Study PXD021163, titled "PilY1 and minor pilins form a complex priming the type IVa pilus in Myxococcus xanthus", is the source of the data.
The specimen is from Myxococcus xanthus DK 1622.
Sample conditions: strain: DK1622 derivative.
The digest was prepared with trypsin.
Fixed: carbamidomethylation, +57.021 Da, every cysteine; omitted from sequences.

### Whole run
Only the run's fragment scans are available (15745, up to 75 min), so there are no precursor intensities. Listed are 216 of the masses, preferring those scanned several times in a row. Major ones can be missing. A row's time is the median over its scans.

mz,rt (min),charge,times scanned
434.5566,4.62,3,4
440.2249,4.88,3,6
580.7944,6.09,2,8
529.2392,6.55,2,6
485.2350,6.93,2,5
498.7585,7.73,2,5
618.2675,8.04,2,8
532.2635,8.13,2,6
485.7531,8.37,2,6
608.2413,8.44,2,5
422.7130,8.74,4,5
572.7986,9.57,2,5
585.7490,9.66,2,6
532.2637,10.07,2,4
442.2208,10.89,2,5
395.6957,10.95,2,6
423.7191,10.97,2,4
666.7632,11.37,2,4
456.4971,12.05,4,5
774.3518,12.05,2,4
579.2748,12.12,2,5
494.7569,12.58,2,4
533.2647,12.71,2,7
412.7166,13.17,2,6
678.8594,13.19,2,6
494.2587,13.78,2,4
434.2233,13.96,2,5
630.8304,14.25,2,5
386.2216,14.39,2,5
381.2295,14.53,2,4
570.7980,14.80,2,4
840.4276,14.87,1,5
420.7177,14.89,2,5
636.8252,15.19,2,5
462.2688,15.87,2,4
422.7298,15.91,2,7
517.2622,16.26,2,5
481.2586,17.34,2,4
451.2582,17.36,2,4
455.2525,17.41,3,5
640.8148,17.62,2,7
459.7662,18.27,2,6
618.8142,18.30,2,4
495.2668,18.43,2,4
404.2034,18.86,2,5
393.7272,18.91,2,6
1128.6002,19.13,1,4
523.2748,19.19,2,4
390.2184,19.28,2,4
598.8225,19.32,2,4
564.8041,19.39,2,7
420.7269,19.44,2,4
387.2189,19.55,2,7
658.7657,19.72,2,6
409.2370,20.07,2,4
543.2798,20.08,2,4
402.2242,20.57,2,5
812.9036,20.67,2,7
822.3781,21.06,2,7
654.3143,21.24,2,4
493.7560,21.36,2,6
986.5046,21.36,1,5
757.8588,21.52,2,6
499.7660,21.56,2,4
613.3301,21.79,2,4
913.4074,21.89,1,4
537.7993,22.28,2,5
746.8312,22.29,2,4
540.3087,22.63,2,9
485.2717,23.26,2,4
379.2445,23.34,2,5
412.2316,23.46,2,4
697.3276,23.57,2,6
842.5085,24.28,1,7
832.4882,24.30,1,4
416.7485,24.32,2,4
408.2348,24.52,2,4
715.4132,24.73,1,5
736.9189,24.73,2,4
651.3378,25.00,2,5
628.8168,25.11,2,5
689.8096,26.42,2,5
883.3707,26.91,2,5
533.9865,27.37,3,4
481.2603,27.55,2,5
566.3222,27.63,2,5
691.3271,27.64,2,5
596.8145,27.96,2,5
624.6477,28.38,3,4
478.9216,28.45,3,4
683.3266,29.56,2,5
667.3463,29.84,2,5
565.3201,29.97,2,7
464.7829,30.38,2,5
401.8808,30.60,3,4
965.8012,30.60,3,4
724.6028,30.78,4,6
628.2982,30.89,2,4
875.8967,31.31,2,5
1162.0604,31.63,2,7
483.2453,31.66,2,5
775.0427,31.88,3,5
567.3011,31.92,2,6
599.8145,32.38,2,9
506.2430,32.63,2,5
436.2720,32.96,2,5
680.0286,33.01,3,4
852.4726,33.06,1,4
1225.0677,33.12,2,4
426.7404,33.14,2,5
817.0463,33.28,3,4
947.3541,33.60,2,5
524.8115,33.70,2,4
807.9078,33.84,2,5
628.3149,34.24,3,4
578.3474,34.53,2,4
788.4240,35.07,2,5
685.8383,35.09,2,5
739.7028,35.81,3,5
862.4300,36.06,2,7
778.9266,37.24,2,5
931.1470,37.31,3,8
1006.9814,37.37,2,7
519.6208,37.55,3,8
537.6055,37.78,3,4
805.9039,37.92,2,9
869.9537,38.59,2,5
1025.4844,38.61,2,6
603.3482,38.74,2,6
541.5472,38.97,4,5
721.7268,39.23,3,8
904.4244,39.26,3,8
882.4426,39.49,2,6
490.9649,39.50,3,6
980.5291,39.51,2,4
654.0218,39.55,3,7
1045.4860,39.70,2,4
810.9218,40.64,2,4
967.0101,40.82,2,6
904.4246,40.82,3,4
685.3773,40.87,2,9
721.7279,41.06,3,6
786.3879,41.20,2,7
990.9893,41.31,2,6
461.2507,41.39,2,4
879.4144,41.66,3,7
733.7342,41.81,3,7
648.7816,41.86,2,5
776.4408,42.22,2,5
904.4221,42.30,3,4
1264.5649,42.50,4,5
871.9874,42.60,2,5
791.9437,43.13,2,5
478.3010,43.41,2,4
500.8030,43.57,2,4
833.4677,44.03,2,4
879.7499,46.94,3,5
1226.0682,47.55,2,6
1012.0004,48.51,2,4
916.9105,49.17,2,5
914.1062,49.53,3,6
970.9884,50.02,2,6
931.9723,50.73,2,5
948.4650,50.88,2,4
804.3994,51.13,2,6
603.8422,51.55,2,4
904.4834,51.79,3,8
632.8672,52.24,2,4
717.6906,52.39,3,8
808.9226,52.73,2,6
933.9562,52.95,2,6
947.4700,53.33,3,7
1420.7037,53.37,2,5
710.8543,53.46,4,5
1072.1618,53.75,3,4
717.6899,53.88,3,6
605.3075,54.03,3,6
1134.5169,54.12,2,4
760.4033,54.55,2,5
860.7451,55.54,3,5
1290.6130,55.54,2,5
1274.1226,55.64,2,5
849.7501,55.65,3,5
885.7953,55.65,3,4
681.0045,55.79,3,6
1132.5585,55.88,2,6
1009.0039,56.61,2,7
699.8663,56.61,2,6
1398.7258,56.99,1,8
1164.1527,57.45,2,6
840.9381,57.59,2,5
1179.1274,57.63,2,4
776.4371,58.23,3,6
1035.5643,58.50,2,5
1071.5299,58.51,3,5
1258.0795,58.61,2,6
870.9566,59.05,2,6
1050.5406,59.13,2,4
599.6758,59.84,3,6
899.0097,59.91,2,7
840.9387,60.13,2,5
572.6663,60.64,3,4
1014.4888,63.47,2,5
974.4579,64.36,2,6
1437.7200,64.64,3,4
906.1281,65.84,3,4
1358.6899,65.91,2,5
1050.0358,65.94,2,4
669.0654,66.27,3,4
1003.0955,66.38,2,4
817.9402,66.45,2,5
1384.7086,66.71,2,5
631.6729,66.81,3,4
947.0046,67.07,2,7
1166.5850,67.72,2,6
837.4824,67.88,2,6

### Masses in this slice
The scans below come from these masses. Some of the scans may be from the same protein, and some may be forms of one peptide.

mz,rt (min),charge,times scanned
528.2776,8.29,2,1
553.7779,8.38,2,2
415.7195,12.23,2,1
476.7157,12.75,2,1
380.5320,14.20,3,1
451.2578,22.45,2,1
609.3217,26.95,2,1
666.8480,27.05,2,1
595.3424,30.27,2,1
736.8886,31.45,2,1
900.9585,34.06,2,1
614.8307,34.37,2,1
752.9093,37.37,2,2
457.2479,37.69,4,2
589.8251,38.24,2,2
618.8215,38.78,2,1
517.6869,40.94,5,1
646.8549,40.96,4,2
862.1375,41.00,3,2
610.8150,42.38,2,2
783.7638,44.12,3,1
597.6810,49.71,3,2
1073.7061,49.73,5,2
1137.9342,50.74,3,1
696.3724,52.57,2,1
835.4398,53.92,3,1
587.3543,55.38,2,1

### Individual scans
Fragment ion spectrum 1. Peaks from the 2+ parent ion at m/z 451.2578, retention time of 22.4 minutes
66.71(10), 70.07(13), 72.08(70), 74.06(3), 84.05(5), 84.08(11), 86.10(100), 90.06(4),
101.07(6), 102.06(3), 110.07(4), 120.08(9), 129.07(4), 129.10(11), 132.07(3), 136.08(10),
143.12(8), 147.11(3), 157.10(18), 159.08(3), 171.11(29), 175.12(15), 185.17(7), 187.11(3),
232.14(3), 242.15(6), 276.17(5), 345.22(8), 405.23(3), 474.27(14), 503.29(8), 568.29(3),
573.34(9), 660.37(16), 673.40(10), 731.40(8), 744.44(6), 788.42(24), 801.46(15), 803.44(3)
Peak annotations:
- imm. V, 72.08
- imm. E-H2O, 84.05
- imm. L/I, 86.10
- int. GA-CO, 101.07
- imm. E, 102.06
- int. GA, 129.07
- a2, 143.12
- int. AS, 159.08
- b2, 171.11
- y1, 175.12
- int. SV, 187.11
- y2, 232.14
- b3, 242.15
- y3, 345.22
- y4, 474.27
- y5, 573.34
- y6, 660.37
- y7, 731.40
- y8, 788.42
Candidate: LGASVELGR
Posterior probability: 99%
Source protein: TonB-dependent receptor (MXAN_6579, Q1CY23)
Likely co-fragmented peptide: VGAGLNITR/2 at m/z 450.77, with b2 157.10, y2 276.17, y4 503.29, y6 673.40, y7 744.44, y8 801.46

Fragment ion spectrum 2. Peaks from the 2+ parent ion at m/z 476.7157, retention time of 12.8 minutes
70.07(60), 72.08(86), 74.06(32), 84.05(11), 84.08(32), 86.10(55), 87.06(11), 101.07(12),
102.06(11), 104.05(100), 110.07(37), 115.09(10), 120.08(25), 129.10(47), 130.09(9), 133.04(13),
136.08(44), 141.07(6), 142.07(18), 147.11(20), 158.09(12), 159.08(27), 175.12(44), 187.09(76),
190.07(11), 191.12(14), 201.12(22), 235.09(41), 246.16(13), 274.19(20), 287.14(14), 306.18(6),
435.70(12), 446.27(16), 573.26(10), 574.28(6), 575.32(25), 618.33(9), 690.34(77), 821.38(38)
Peak annotations:
- imm. V, 72.08
- imm. T, 74.06
- imm. E-H2O, 84.05
- imm. E, 102.06
- imm. M, 104.05
- y1-NH3, 158.09
- y1, 175.12
- a2, 235.09
- y2, 246.16
- y4, 446.27
- y5, 575.32
- y6, 690.34
- y7, 821.38
Candidate: MMDETVAR
Posterior probability: 99%
Source protein: Methyl-accepting chemotaxis protein (MXAN_6027, Q1CZL1)

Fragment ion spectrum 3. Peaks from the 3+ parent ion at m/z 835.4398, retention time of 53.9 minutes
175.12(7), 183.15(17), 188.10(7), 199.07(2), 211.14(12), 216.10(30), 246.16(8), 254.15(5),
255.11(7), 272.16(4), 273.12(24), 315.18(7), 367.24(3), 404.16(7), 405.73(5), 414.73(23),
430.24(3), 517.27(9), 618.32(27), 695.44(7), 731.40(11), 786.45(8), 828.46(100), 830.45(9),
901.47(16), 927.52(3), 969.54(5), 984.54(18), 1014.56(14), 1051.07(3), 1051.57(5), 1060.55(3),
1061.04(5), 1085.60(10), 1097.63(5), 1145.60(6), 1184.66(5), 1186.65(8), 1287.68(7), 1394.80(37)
Peak annotations:
- y1, 175.12
- int. PL-CO, 183.15
- a2, 188.10
- b2-NH3, 199.07
- int. PL, 211.14
- b2, 216.10
- y2, 246.16
- int. GVP, 254.15
- b3-H2O, 255.11
- b3, 273.12
- int. WK, 315.18
- int. LGVP, 367.24
- b4, 404.16
- y8-H2O++, 405.73
- y8++, 414.73
- y4, 430.24
- y5, 517.27
- y6, 618.32
- y7, 731.40
- y8, 828.46
- y9, 927.52
- y19++, 969.54
- y10, 984.54
- y20++, 1051.07
- y20++ iso1, 1051.57
- y11, 1097.63
- y12, 1184.66
- y14, 1394.80
Candidate: NTGMYGATWKPLSLGVPLTSSPAR
Posterior probability: 99%
Source protein: Uncharacterized protein (MXAN_6092, Q1CZE6)

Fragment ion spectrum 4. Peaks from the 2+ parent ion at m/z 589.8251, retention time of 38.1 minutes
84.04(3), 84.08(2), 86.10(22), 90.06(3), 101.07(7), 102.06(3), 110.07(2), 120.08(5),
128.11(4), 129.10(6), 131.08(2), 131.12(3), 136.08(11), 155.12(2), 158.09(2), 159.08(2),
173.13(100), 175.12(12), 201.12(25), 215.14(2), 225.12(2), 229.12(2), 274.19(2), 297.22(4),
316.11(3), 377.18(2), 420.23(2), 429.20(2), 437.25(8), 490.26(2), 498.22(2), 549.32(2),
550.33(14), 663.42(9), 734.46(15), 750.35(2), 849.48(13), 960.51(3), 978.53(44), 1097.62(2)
Peak annotations:
- imm. E-H2O, 84.04
- imm. L/I, 86.10
- imm. E, 102.06
- imm. Y, 136.08
- y1-NH3, 158.09
- a2, 173.13
- y1, 175.12
- b2, 201.12
- int. VE, 229.12
- y2, 274.19
- int. EDA, 316.11
- y3-NH3, 420.23
- int. EDAI, 429.20
- y3, 437.25
- b5-H2O, 498.22
- y4, 550.33
- y5, 663.42
- y6, 734.46
- y7, 849.48
- y8-H2O, 960.51
- y8, 978.53
Candidate: TVEDAIIYVR
Posterior probability: 99%
Source protein: Type IV pilus assembly protein PilC (pilC, Q1D0A0)

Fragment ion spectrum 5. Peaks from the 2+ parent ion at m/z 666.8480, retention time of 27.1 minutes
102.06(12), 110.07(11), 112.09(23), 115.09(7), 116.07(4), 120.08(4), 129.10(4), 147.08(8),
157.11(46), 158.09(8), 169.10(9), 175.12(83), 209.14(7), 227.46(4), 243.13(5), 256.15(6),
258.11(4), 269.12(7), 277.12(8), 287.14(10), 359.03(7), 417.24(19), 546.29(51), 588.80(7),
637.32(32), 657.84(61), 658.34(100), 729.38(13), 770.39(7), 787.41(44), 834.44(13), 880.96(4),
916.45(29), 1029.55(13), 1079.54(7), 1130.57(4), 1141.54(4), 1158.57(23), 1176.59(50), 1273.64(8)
Peak annotations:
- imm. E, 102.06
- imm. R-NH3, 112.09
- imm. F, 120.08
- y1-H2O, 157.11
- y1-NH3, 158.09
- y1, 175.12
- int. LE, 243.13
- int. FE, 277.12
- y2-NH3, 287.14
- y3, 417.24
- parent-H2O++, 657.84
- parent-NH3++, 658.34
- b8, 916.45
- b9, 1029.55
- b10-NH3, 1141.54
- b10, 1158.57
Candidate: IDRFEGTPLER
Posterior probability: 90%
Source protein: Mutator mutT protein (mutT, Q1D5H7)

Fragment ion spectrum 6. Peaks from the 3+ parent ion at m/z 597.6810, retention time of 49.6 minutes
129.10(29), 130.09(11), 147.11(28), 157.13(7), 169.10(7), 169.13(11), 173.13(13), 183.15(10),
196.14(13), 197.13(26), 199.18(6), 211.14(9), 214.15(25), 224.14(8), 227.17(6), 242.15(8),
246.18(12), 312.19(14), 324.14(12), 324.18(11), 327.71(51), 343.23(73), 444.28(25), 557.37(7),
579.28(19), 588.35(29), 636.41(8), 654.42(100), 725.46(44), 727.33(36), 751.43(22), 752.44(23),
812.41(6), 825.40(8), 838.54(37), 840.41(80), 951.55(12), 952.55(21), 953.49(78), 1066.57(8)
Peak annotations:
- y1-H2O, 129.10
- y1-NH3, 130.09
- y1, 147.11
- int. PA, 169.10
- int. PV-CO, 169.13
- int. PL-CO, 183.15
- int. PV, 197.13
- int. LL-CO, 199.18
- int. PL, 211.14
- int. LL, 227.17
- y2, 246.18
- int. PLT, 312.19
- y6++, 327.71
- y3, 343.23
- y4, 444.28
- y5, 557.37
- y6-H2O, 636.41
- y6, 654.42
- y7, 725.46
- b7, 727.33
- a8, 812.41
- y8, 838.54
- b8, 840.41
- b9, 953.49
- b10, 1066.57
Candidate: KPAAEDDLLLAPLTPVK
Posterior probability: 99%
Source protein: PEGA domain-containing protein (MXAN_5738, Q1D0E8)

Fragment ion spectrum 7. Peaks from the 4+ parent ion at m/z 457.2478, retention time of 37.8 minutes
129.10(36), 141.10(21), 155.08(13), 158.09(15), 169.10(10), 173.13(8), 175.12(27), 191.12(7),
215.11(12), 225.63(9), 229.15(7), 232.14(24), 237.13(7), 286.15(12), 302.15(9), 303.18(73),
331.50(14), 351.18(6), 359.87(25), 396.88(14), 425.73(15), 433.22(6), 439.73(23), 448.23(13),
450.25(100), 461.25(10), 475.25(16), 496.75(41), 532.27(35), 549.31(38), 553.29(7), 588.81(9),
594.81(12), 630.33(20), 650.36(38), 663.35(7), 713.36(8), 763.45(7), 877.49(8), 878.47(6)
Peak annotations:
- a2, 141.10
- int. PG, 155.08
- y1-NH3, 158.09
- b2, 169.10
- y1, 175.12
- y2-NH3, 215.11
- y4++, 225.63
- y2, 232.14
- int. VH, 237.13
- y3-NH3, 286.15
- int. PGF, 302.15
- y3, 303.18
- int. VHN, 351.18
- y4-NH3, 433.22
- y4, 450.25
- b9++, 475.25
- b10++, 532.27
- y5, 549.31
- y15+++, 553.29
- b11++, 588.81
- b12-H2O++, 630.33
- y6, 650.36
- y12++, 663.35
- b7, 713.36
- y7, 763.45
- y8, 877.49
Candidate: APGFKPDVHNITVFAGR
Posterior probability: 99%
Source protein: PEGA domain-containing protein (MXAN_5738, Q1D0E8)

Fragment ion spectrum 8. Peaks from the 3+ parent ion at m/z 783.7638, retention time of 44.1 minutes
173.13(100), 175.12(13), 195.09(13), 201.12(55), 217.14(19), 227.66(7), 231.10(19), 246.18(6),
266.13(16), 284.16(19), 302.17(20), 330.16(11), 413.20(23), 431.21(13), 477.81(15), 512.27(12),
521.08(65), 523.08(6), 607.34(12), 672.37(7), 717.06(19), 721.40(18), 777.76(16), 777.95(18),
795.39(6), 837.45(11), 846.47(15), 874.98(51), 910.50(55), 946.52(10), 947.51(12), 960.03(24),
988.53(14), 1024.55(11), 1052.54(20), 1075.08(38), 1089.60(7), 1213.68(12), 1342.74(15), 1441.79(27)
Peak annotations:
- a2, 173.13
- int. GH, 195.09
- b2, 201.12
- int. TE, 231.10
- y2, 246.18
- int. AGH, 266.13
- b3-H2O, 284.16
- b3, 302.17
- int. TEV, 330.16
- b4-H2O, 413.20
- b4, 431.21
- y8++, 477.81
- b5-H2O, 512.27
- y11++, 607.34
- y20+++, 717.06
- y13++, 721.40
- parent-H2O+++, 777.76
- y14++, 777.95
- b8, 795.39
- y15++, 846.47
- y16++, 874.98
- y17++, 910.50
- y18++, 960.03
- b19++, 988.53
- y19++, 1024.55
- b20++, 1052.54
- y20++, 1075.08
- y11, 1213.68
- y12, 1342.74
- y13, 1441.79
Candidate: SLTEVAGHIVESGDLTRPIQVK
Posterior probability: 99%
Source protein: Methyl-accepting chemotaxis protein (MXAN_6027, Q1CZL1)

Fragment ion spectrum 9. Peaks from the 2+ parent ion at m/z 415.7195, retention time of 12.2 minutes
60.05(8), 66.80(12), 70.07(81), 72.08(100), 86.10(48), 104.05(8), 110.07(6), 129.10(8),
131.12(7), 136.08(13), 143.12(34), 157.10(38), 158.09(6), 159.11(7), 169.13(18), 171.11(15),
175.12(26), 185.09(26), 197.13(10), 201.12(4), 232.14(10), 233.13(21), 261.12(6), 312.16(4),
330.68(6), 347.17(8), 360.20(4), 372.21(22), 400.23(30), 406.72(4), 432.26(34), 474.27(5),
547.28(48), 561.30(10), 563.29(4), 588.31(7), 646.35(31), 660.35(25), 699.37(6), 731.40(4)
Peak annotations:
- a1, 60.05
- imm. P, 70.07
- imm. V, 72.08
- imm. L/I, 86.10
- a2, 157.10
- y1-NH3, 158.09
- int. PV-CO, 169.13
- y1, 175.12
- b2, 185.09
- int. PV, 197.13
- int. SL, 201.12
- int. PVD, 312.16
- y7++, 372.21
- parent-H2O++, 406.72
- y4, 432.26
- y5, 547.28
- y6, 646.35
Candidate: SPVDGSLR
Posterior probability: 90%
Source protein: Chalcone isomerase domain-containing protein (MXAN_4947, Q1D2M0)

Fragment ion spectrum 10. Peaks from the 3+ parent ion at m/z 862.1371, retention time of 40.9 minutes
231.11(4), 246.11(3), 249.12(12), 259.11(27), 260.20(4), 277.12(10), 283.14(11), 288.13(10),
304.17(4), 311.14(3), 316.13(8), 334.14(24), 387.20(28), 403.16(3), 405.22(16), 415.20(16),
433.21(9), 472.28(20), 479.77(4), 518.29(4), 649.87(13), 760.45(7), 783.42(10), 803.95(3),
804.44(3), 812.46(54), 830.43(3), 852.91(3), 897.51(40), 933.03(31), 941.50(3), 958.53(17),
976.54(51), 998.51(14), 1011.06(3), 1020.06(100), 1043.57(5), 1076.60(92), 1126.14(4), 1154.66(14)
Peak annotations:
- int. SSA, 246.11
- a2, 249.12
- b2-H2O, 259.11
- b2, 277.12
- int. FGV, 304.17
- b3-H2O, 316.13
- b3, 334.14
- a4, 405.22
- b4-H2O, 415.20
- b4, 433.21
- y11++, 649.87
- y6, 760.45
- y14-NH3++, 803.95
- y14++, 812.46
- y16++, 897.51
- y17++, 933.03
- y18++, 976.54
- y19-H2O++, 1011.06
- y19++, 1020.06
- y9, 1043.57
- y20++, 1076.60
- y21++, 1126.14
- y22++, 1154.66
Candidate: EFGVLSSAAVPVEVRPGEHHLVVR
Posterior probability: 90%
Source protein: PEGA domain-containing protein (MXAN_5738, Q1D0E8)

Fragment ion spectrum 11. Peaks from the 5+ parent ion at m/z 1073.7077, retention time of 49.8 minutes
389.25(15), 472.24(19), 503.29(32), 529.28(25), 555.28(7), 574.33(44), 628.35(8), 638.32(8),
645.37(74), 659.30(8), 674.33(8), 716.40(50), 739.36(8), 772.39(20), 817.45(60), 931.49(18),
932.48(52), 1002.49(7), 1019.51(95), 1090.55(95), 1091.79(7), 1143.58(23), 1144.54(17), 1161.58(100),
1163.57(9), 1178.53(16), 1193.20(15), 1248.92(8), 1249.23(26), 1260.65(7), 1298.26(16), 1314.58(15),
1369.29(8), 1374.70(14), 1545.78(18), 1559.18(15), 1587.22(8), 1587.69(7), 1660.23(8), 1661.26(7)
Peak annotations: none
Candidate: unknown

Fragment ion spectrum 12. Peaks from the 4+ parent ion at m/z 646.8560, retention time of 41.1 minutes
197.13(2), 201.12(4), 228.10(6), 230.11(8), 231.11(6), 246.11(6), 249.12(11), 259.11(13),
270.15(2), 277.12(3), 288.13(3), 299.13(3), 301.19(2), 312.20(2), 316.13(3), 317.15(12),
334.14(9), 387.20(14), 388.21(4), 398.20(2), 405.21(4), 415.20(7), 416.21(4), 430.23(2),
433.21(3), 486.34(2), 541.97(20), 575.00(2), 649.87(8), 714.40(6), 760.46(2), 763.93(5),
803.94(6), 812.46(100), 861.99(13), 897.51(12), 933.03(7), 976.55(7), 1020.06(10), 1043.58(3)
Same neutral mass as scan 10, in a different charge state and at about the same time. The peaks in common include that scan's y6, y9, y11++, y14++, y16++, y17++, y18++ and y19++.
Peak annotations:
- int. VP, 197.13
- int. LS, 201.12
- int. SSA-H2O, 228.10
- int. SAA, 230.11
- int. SSA, 246.11
- a2, 249.12
- b2-H2O, 259.11
- b2, 277.12
- y5++, 312.20
- b3-H2O, 316.13
- int. SSAA, 317.15
- b3, 334.14
- int. HHL, 388.21
- a4, 405.21
- b4-H2O, 415.20
- b4, 433.21
- y4, 486.34
- y14+++, 541.97
- y15+++, 575.00
- y11++, 649.87
- y12++, 714.40
- y6, 760.46
- y13++, 763.93
- y14-NH3++, 803.94
- y14++, 812.46
- y15++, 861.99
- y16++, 897.51
- y17++, 933.03
- y18++, 976.55
- y19++, 1020.06
- y9, 1043.58
Candidate: EFGVLSSAAVPVEVRPGEHHLVVR
Posterior probability: 99%
Source protein: PEGA domain-containing protein (MXAN_5738, Q1D0E8)

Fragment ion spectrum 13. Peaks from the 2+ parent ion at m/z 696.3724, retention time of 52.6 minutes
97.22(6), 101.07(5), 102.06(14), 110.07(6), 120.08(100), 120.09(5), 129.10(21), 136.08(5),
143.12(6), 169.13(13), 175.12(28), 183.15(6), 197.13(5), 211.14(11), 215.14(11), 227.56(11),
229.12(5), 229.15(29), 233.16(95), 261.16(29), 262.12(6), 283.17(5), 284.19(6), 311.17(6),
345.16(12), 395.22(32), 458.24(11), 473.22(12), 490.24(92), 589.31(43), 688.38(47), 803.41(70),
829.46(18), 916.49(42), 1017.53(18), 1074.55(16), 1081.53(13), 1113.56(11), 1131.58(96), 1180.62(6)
Peak annotations:
- imm. F, 120.08
- int. VP-CO, 169.13
- y1, 175.12
- int. VP, 197.13
- int. TL, 215.14
- int. LD, 229.12
- a2, 233.16
- b2, 261.16
- int. FGG, 262.12
- b5-H2O, 458.24
- y4-NH3, 473.22
- y4, 490.24
- y5, 589.31
- y6, 688.38
- y7, 803.41
- y8, 916.49
- y9, 1017.53
- y10, 1074.55
- y11-H2O, 1113.56
- y11, 1131.58
Candidate: LFGGTLDVVPSMR
Posterior probability: 99%
Source protein: TonB-dependent receptor (MXAN_6579, Q1CY23)

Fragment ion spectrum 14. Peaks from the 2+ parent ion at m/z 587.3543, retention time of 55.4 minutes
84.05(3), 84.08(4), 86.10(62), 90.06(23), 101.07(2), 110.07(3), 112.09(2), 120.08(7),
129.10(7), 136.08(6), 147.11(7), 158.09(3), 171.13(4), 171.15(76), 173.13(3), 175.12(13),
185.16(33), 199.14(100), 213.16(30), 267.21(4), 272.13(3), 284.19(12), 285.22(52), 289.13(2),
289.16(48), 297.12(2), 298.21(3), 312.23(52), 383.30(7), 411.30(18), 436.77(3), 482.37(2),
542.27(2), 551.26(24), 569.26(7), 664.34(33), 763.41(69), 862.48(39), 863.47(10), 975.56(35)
Peak annotations:
- imm. L/I, 86.10
- imm. R-NH3, 112.09
- imm. F, 120.08
- y1-NH3, 158.09
- a2, 171.15
- y1, 175.12
- int. VL-CO, 185.16
- b2, 199.14
- int. VL, 213.16
- y2-NH3, 272.13
- y2, 289.16
- b3, 312.23
- a4, 383.30
- b4, 411.30
- y4, 551.26
- y5, 664.34
- y6, 763.41
- y7, 862.48
- y8, 975.56
Candidate: VVLVVIFDNR
Posterior probability: 99%
Source protein: Gliding motility protein MglB (mglB, Q1DB03)

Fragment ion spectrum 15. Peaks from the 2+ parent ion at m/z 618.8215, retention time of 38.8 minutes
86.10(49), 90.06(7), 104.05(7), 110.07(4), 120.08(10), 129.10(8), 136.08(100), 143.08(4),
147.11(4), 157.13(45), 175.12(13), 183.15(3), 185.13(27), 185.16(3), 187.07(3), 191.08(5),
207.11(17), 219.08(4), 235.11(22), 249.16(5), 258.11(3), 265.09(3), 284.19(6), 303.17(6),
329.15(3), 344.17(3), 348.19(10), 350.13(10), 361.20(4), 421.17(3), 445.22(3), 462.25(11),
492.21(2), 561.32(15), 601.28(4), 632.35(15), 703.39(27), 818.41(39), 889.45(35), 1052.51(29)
Peak annotations:
- imm. L/I, 86.10
- imm. Y, 136.08
- int. AA, 143.08
- a2, 157.13
- y1, 175.12
- b2, 185.13
- int. AD, 187.07
- int. YA-CO, 207.11
- int. YA, 235.11
- int. ADA, 258.11
- int. ADAA, 329.15
- y2-NH3, 344.17
- b3, 348.19
- int. YAD, 350.13
- y2, 361.20
- int. YADA, 421.17
- y3-NH3, 445.22
- y3, 462.25
- y4, 561.32
- y5, 632.35
- y6, 703.39
- y7, 818.41
- y8, 889.45
- y9, 1052.51
Candidate: ALYADAAVTWR
Posterior probability: 99%
Source protein: TonB-dependent receptor (MXAN_6579, Q1CY23)

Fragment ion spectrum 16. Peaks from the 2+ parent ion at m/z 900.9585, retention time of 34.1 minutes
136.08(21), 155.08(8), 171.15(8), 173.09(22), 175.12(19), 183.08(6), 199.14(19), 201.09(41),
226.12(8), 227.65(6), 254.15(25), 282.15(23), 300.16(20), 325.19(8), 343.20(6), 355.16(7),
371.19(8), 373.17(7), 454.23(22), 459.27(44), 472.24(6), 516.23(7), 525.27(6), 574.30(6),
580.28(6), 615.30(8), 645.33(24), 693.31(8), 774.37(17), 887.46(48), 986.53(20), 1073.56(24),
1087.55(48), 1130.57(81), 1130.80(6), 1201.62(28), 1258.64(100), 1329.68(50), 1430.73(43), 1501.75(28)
Peak annotations:
- a2, 173.09
- y1, 175.12
- b2-H2O, 183.08
- b2, 201.09
- b3-H2O, 282.15
- b3, 300.16
- a4, 343.20
- b4, 371.19
- b5-H2O, 454.23
- y5, 459.27
- b5, 472.24
- b6-H2O, 525.27
- y6, 574.30
- y7, 645.33
- y8, 774.37
- y9, 887.46
- y10, 986.53
- y11, 1073.56
- y12, 1130.57
- y13, 1201.62
- y14, 1258.64
- y15, 1329.68
- y16, 1430.73
- y17, 1501.75
Candidate: EAVATAGAGSVLEADAGGVR
Posterior probability: 99%
Source protein: Methyl-accepting chemotaxis protein (MXAN_6027, Q1CZL1)

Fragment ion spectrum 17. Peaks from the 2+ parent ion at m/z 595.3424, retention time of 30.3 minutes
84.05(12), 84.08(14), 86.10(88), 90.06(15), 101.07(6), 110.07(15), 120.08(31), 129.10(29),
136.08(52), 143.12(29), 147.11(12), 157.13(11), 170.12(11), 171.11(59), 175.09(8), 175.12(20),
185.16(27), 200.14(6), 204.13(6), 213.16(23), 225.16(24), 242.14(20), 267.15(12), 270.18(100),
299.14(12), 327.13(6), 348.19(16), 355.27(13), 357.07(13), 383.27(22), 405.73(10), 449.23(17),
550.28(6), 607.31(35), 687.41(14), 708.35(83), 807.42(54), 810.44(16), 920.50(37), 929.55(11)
Peak annotations:
- imm. K-NH3, 84.08
- imm. L/I, 86.10
- y1-H2O, 129.10
- a2, 143.12
- y1, 147.11
- b2, 171.11
- int. LV-CO, 185.16
- y2, 204.13
- int. LV, 213.16
- b3, 270.18
- y4, 348.19
- a4, 355.27
- b4, 383.27
- y5, 449.23
- y6, 550.28
- y7, 607.31
- y8, 708.35
- y9, 807.42
- y10, 920.50
Candidate: GLVLVTGTTGSGK
Posterior probability: 99%
Source protein: Twitching mobility protein (pilT, Q1DAU3)

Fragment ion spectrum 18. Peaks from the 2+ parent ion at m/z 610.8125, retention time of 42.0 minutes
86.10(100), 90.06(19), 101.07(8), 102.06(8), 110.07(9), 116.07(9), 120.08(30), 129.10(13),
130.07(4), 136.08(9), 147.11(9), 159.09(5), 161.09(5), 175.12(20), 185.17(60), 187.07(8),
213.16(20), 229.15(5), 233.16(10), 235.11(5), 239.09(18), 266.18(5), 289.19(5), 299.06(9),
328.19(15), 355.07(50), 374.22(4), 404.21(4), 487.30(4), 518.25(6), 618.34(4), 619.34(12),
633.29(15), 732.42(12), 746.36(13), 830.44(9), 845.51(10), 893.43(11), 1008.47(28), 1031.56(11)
Peak annotations:
- imm. L/I, 86.10
- imm. F, 120.08
- y1-H2O, 129.10
- y1, 147.11
- a2, 185.17
- int. DA, 187.07
- b2, 213.16
- y3, 289.19
- b3, 328.19
- y4, 404.21
- y5, 518.25
- y6, 633.29
- y7, 746.36
- y8, 893.43
- y9, 1008.47
Candidate: VLDFLDNDAAK
Posterior probability: 99%
Source protein: arsenite-transporting ATPase (agmR, Q1D068)

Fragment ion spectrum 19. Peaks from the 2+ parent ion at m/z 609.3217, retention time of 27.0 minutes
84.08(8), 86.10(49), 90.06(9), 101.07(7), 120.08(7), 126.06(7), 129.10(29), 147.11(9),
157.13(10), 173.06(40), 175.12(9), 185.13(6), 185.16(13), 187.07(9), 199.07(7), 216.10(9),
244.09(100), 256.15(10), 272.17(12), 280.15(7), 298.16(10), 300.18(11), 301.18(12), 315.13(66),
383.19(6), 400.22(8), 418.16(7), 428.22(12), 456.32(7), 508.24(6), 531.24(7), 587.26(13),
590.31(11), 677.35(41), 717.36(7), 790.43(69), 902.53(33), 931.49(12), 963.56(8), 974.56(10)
Peak annotations:
- imm. K-NH3, 84.08
- imm. L/I, 86.10
- imm. Q, 101.07
- y1-H2O, 129.10
- y1, 147.11
- int. AI-CO, 157.13
- b2, 173.06
- int. AI, 185.13
- a3, 216.10
- b3, 244.09
- b4, 315.13
- a5, 400.22
- int. SSDQ, 418.16
- b5, 428.22
- y5, 590.31
- y6, 677.35
- y7, 790.43
- y9, 974.56
Candidate: DGAAIISSDQIK
Posterior probability: 99%
Source protein: Chalcone isomerase domain-containing protein (MXAN_4947, Q1D2M0)

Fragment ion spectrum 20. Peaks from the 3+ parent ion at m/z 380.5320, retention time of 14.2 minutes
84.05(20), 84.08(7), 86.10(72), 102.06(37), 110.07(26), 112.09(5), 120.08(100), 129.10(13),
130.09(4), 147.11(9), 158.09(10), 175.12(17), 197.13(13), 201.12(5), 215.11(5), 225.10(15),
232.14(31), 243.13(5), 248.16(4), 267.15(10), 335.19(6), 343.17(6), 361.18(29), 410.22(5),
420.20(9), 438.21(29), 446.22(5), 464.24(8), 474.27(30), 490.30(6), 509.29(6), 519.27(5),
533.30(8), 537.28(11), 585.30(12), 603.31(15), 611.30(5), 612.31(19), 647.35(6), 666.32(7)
Peak annotations:
- imm. E-H2O, 84.05
- imm. L/I, 86.10
- imm. E, 102.06
- imm. H, 110.07
- imm. R-NH3, 112.09
- y1-NH3, 158.09
- y1, 175.12
- y2-NH3, 215.11
- b2, 225.10
- y2, 232.14
- int. EL, 243.13
- y3-H2O, 343.17
- y3, 361.18
- a5, 410.22
- b5-H2O, 420.20
- b5, 438.21
- y4, 474.27
- a6, 509.29
- b6-H2O, 519.27
- b6, 537.28
- y5-H2O, 585.30
- y5, 603.31
- b7, 666.32
Candidate: HSVGGVELEGR
Posterior probability: 99%
Source protein: TonB-dependent receptor (MXAN_6579, Q1CY23)

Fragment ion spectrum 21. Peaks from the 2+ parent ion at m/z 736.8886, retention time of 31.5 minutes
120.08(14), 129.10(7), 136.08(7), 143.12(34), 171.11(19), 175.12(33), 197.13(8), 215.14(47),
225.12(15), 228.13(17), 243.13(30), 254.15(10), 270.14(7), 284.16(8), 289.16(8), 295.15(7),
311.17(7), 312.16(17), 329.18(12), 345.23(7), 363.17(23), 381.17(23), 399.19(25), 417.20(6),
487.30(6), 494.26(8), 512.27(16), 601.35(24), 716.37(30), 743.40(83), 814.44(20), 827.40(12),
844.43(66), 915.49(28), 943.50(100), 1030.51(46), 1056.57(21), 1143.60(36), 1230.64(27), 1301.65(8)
Peak annotations:
- int. AV-CO, 143.12
- int. AV, 171.11
- y1, 175.12
- a2, 215.14
- b2-H2O, 225.12
- int. VQ, 228.13
- b2, 243.13
- b3-H2O, 312.16
- y3, 345.23
- b4-H2O, 399.19
- b4, 417.20
- y5, 487.30
- b5-H2O, 512.27
- y6, 601.35
- y7, 716.37
- y8-NH3, 827.40
- y8, 844.43
- y9, 943.50
- y10, 1056.57
- y11, 1143.60
- y12, 1230.64
Candidate: ELSSIVQDNAAAVR
Posterior probability: 99%
Source protein: Methyl-accepting chemotaxis protein (MXAN_6027, Q1CZL1)

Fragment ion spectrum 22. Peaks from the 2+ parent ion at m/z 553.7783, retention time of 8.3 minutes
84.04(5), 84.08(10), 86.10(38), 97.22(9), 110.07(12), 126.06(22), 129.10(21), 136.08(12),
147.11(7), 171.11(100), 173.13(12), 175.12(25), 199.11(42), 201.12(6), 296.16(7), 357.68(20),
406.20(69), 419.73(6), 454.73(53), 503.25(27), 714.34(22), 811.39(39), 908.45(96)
Peak annotations:
- imm. E-H2O, 84.04
- a2, 171.11
- y1, 175.12
- b2, 199.11
- b3, 296.16
- y6++, 357.68
- y7++, 406.20
- y8++, 454.73
- y9++, 503.25
- y6, 714.34
- y7, 811.39
- y8, 908.45
Candidate: TPPPPESPER
Posterior probability: 99%
Source protein: TonB-dependent receptor (MXAN_6579, Q1CY23)

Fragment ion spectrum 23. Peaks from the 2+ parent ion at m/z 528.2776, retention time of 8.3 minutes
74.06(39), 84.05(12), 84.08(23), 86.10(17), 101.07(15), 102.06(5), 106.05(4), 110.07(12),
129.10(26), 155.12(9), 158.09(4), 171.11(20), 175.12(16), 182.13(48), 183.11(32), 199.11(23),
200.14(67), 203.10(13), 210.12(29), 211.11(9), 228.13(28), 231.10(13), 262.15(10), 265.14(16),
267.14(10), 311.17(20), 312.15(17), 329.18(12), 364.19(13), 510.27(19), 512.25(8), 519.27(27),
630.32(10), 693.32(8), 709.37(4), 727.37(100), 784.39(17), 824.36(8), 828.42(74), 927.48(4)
Peak annotations:
- imm. T, 74.06
- imm. E-H2O, 84.05
- a1, 101.07
- imm. E, 102.06
- y1-NH3, 158.09
- int. TP-CO, 171.11
- y1, 175.12
- int. TP, 199.11
- a2, 200.14
- b2-H2O, 210.12
- b2-NH3, 211.11
- b2, 228.13
- y5++, 265.14
- b3-H2O, 311.17
- b3-NH3, 312.15
- b3, 329.18
- y7++, 364.19
- y5-NH3, 512.25
- parent-H2O++, 519.27
- y6, 630.32
- y7, 727.37
- y8, 828.42
- y9, 927.48
Candidate: QVTPTPAGER
Posterior probability: 99%
Source protein: Transcriptional regulator, LysR family (MXAN_1402, Q1DCG4)

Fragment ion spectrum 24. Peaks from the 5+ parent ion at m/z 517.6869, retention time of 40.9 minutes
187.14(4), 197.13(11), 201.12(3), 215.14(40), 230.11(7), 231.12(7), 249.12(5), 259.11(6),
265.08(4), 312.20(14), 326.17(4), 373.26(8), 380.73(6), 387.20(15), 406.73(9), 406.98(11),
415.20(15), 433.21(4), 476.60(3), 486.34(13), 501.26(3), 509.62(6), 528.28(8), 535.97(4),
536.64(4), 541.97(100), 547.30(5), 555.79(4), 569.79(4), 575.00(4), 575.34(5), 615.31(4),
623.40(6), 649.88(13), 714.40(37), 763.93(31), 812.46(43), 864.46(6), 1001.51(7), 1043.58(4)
The same neutral mass as scan 12, at another charge and at about the same time. The peaks in common include that scan's y5++, y9, y11++, y12++, y13++, y14++, y14+++ and y15+++.
Peak annotations:
- int. VP, 197.13
- int. LS, 201.12
- int. SAA, 230.11
- a2, 249.12
- b2-H2O, 259.11
- y5++, 312.20
- int. PVE, 326.17
- y3, 373.26
- y6++, 380.73
- b4-H2O, 415.20
- b4, 433.21
- y12+++, 476.60
- y4, 486.34
- y13+++, 509.62
- b5-H2O, 528.28
- y14+++, 541.97
- y15+++, 575.00
- y15+++ iso1, 575.34
- b6-H2O, 615.31
- y5, 623.40
- y11++, 649.88
- y12++, 714.40
- y13++, 763.93
- y14++, 812.46
- y9, 1043.58
Candidate: EFGVLSSAAVPVEVRPGEHHLVVR
Posterior probability: 90%
Source protein: PEGA domain-containing protein (MXAN_5738, Q1D0E8)

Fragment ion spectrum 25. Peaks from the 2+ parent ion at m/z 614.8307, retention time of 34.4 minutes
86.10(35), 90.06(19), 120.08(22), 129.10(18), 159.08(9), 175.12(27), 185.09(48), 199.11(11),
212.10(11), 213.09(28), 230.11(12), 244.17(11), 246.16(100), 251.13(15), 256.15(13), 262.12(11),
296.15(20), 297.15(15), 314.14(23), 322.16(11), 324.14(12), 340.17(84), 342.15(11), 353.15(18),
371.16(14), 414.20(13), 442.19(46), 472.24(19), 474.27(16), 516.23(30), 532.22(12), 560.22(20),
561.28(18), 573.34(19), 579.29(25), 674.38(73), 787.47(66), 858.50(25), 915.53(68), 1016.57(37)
Peak annotations:
- imm. L/I, 86.10
- int. TG, 159.08
- y1, 175.12
- a2, 185.09
- int. PT, 199.11
- int. TGA-H2O, 212.10
- b2, 213.09
- int. TGA, 230.11
- y2, 246.16
- b3, 314.14
- b4-H2O, 353.15
- b4, 371.16
- a5, 414.20
- b5, 442.19
- y4, 474.27
- y5, 573.34
- y6, 674.38
- y7, 787.47
- y8, 858.50
- y9, 915.53
- y10, 1016.57
Candidate: DPTGAITVIDAR
Posterior probability: 99%
Source protein: TonB-dependent receptor (MXAN_6579, Q1CY23)

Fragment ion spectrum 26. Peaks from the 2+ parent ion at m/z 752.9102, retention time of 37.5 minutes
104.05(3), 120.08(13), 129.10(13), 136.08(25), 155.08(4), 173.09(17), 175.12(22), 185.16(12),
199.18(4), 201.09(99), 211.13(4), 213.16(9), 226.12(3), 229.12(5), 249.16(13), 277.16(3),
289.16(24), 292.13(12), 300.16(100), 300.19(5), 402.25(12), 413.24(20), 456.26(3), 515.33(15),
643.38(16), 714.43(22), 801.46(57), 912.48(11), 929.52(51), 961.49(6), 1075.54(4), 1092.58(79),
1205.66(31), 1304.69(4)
Peak annotations:
- imm. Y, 136.08
- a2, 173.09
- y1, 175.12
- int. VL-CO, 185.16
- b2, 201.09
- int. VL, 213.16
- int. EV, 229.12
- int. LY-CO, 249.16
- int. LY, 277.16
- y2, 289.16
- int. YQ, 292.13
- b3, 300.16
- y3, 402.25
- b4, 413.24
- y8-H2O++, 456.26
- y4, 515.33
- y5, 643.38
- y6, 714.43
- y7, 801.46
- y8-NH3, 912.48
- y8, 929.52
- y9-NH3, 1075.54
- y9, 1092.58
- y10, 1205.66
Candidate: AEVLYQSAQLINR
Posterior probability: 99%
Source protein: TonB-dependent receptor (MXAN_6579, Q1CY23)

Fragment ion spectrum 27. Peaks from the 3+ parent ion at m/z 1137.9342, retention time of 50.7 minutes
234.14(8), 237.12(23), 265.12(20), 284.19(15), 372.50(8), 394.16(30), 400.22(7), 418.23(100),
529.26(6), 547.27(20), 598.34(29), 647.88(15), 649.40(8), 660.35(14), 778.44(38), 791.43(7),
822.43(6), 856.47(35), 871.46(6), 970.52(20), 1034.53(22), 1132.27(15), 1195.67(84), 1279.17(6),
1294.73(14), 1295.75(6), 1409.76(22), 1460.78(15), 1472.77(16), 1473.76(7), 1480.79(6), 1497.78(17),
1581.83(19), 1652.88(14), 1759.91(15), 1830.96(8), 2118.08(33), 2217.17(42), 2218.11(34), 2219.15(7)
Peak annotations:
- y2, 234.14
- a2, 237.12
- b2, 265.12
- b3, 394.16
- y4-H2O, 400.22
- y4, 418.23
- y5-H2O, 529.26
- y5, 547.27
- y11++, 598.34
- y12++, 647.88
- int. PKNPVL, 649.40
- y6, 660.35
- y15++, 791.43
- b15-NH3++, 822.43
- y8, 856.47
- b16-H2O++, 871.46
- y9, 970.52
- b9, 1034.53
- parent-NH3+++, 1132.27
- y11, 1195.67
- y12, 1294.73
- y13, 1409.76
- b13, 1472.77
- y14, 1480.79
- b28++, 1497.78
- y15, 1581.83
- y16, 1652.88
- b16, 1759.91
- b17, 1830.96
- b20, 2118.08
- b21, 2217.17
Candidate: TYEVTGNLRPLLDTSVATADVPKNPVLEPSSK
Posterior probability: 99%
Source protein: PEGA domain-containing protein (MXAN_5738, Q1D0E8)

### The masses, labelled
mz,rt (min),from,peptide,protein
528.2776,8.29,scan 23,QVTPTPAGER,"Transcriptional regulator, LysR family (Q1DCG4)"
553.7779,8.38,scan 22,TPPPPESPER,TonB-dependent receptor (Q1CY23)
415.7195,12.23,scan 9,SPVDGSLR,Chalcone isomerase domain-containing protein (Q1D2M0)
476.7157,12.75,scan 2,MMDETVAR,Methyl-accepting chemotaxis protein (Q1CZL1)
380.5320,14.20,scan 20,HSVGGVELEGR,TonB-dependent receptor (Q1CY23)
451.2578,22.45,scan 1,LGASVELGR,TonB-dependent receptor (Q1CY23)
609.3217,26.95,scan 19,DGAAIISSDQIK,Chalcone isomerase domain-containing protein (Q1D2M0)
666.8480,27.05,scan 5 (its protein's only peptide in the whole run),IDRFEGTPLER,mutT (rests on one peptide)
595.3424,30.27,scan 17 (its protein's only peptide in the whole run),GLVLVTGTTGSGK,pilT (rests on one peptide)
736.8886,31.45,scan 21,ELSSIVQDNAAAVR,Methyl-accepting chemotaxis protein (Q1CZL1)
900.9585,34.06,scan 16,EAVATAGAGSVLEADAGGVR,Methyl-accepting chemotaxis protein (Q1CZL1)
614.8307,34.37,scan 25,DPTGAITVIDAR,TonB-dependent receptor (Q1CY23)
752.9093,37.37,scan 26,AEVLYQSAQLINR,TonB-dependent receptor (Q1CY23)
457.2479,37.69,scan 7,APGFKPDVHNITVFAGR,PEGA domain-containing protein (Q1D0E8)
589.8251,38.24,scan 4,TVEDAIIYVR,pilC
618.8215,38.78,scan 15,ALYADAAVTWR,TonB-dependent receptor (Q1CY23)
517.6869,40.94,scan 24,EFGVLSSAAVPVEVRPGEHHLVVR,PEGA domain-containing protein (Q1D0E8)
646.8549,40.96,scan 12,EFGVLSSAAVPVEVRPGEHHLVVR,PEGA domain-containing protein (Q1D0E8)
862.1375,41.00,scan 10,EFGVLSSAAVPVEVRPGEHHLVVR,PEGA domain-containing protein (Q1D0E8)
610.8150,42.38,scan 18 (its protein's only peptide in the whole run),VLDFLDNDAAK,agmR (rests on one peptide)
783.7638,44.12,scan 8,SLTEVAGHIVESGDLTRPIQVK,Methyl-accepting chemotaxis protein (Q1CZL1)
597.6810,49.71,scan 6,KPAAEDDLLLAPLTPVK,PEGA domain-containing protein (Q1D0E8)
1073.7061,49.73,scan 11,unassigned,-
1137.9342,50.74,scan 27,TYEVTGNLRPLLDTSVATADVPKNPVLEPSSK,PEGA domain-containing protein (Q1D0E8)
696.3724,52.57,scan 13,LFGGTLDVVPSMR,TonB-dependent receptor (Q1CY23)
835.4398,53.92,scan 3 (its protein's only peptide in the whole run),NTGMYGATWKPLSLGVPLTSSPAR,Uncharacterized protein (Q1CZE6) (rests on one peptide)
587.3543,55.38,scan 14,VVLVVIFDNR,mglB

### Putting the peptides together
- Scans 1, 13, 15, 20, 22, 25 and 26: 7 peptides of TonB-dependent receptor (MXAN_6579, Q1CY23). These scans cover residues 42-51, 53-64, 326-336, 380-392, 406-414, 452-462 and 573-585 of its 669 residues.
- Scans 2, 8, 16 and 21: 4 peptides of Methyl-accepting chemotaxis protein (MXAN_6027, Q1CZL1). These scans cover residues 123-142, 208-229, 457-470 and 496-503 of its 531 residues.
- Scans 6, 7, 10, 12, 24 and 27: 4 peptides of PEGA domain-containing protein (MXAN_5738, Q1D0E8). These scans cover residues 65-81, 103-126 and 197-245 of its 345 residues.
- Scans 9 and 19: 2 peptides of Chalcone isomerase domain-containing protein (MXAN_4947, Q1D2M0). These scans cover residues 67-78 and 171-178 of its 185 residues.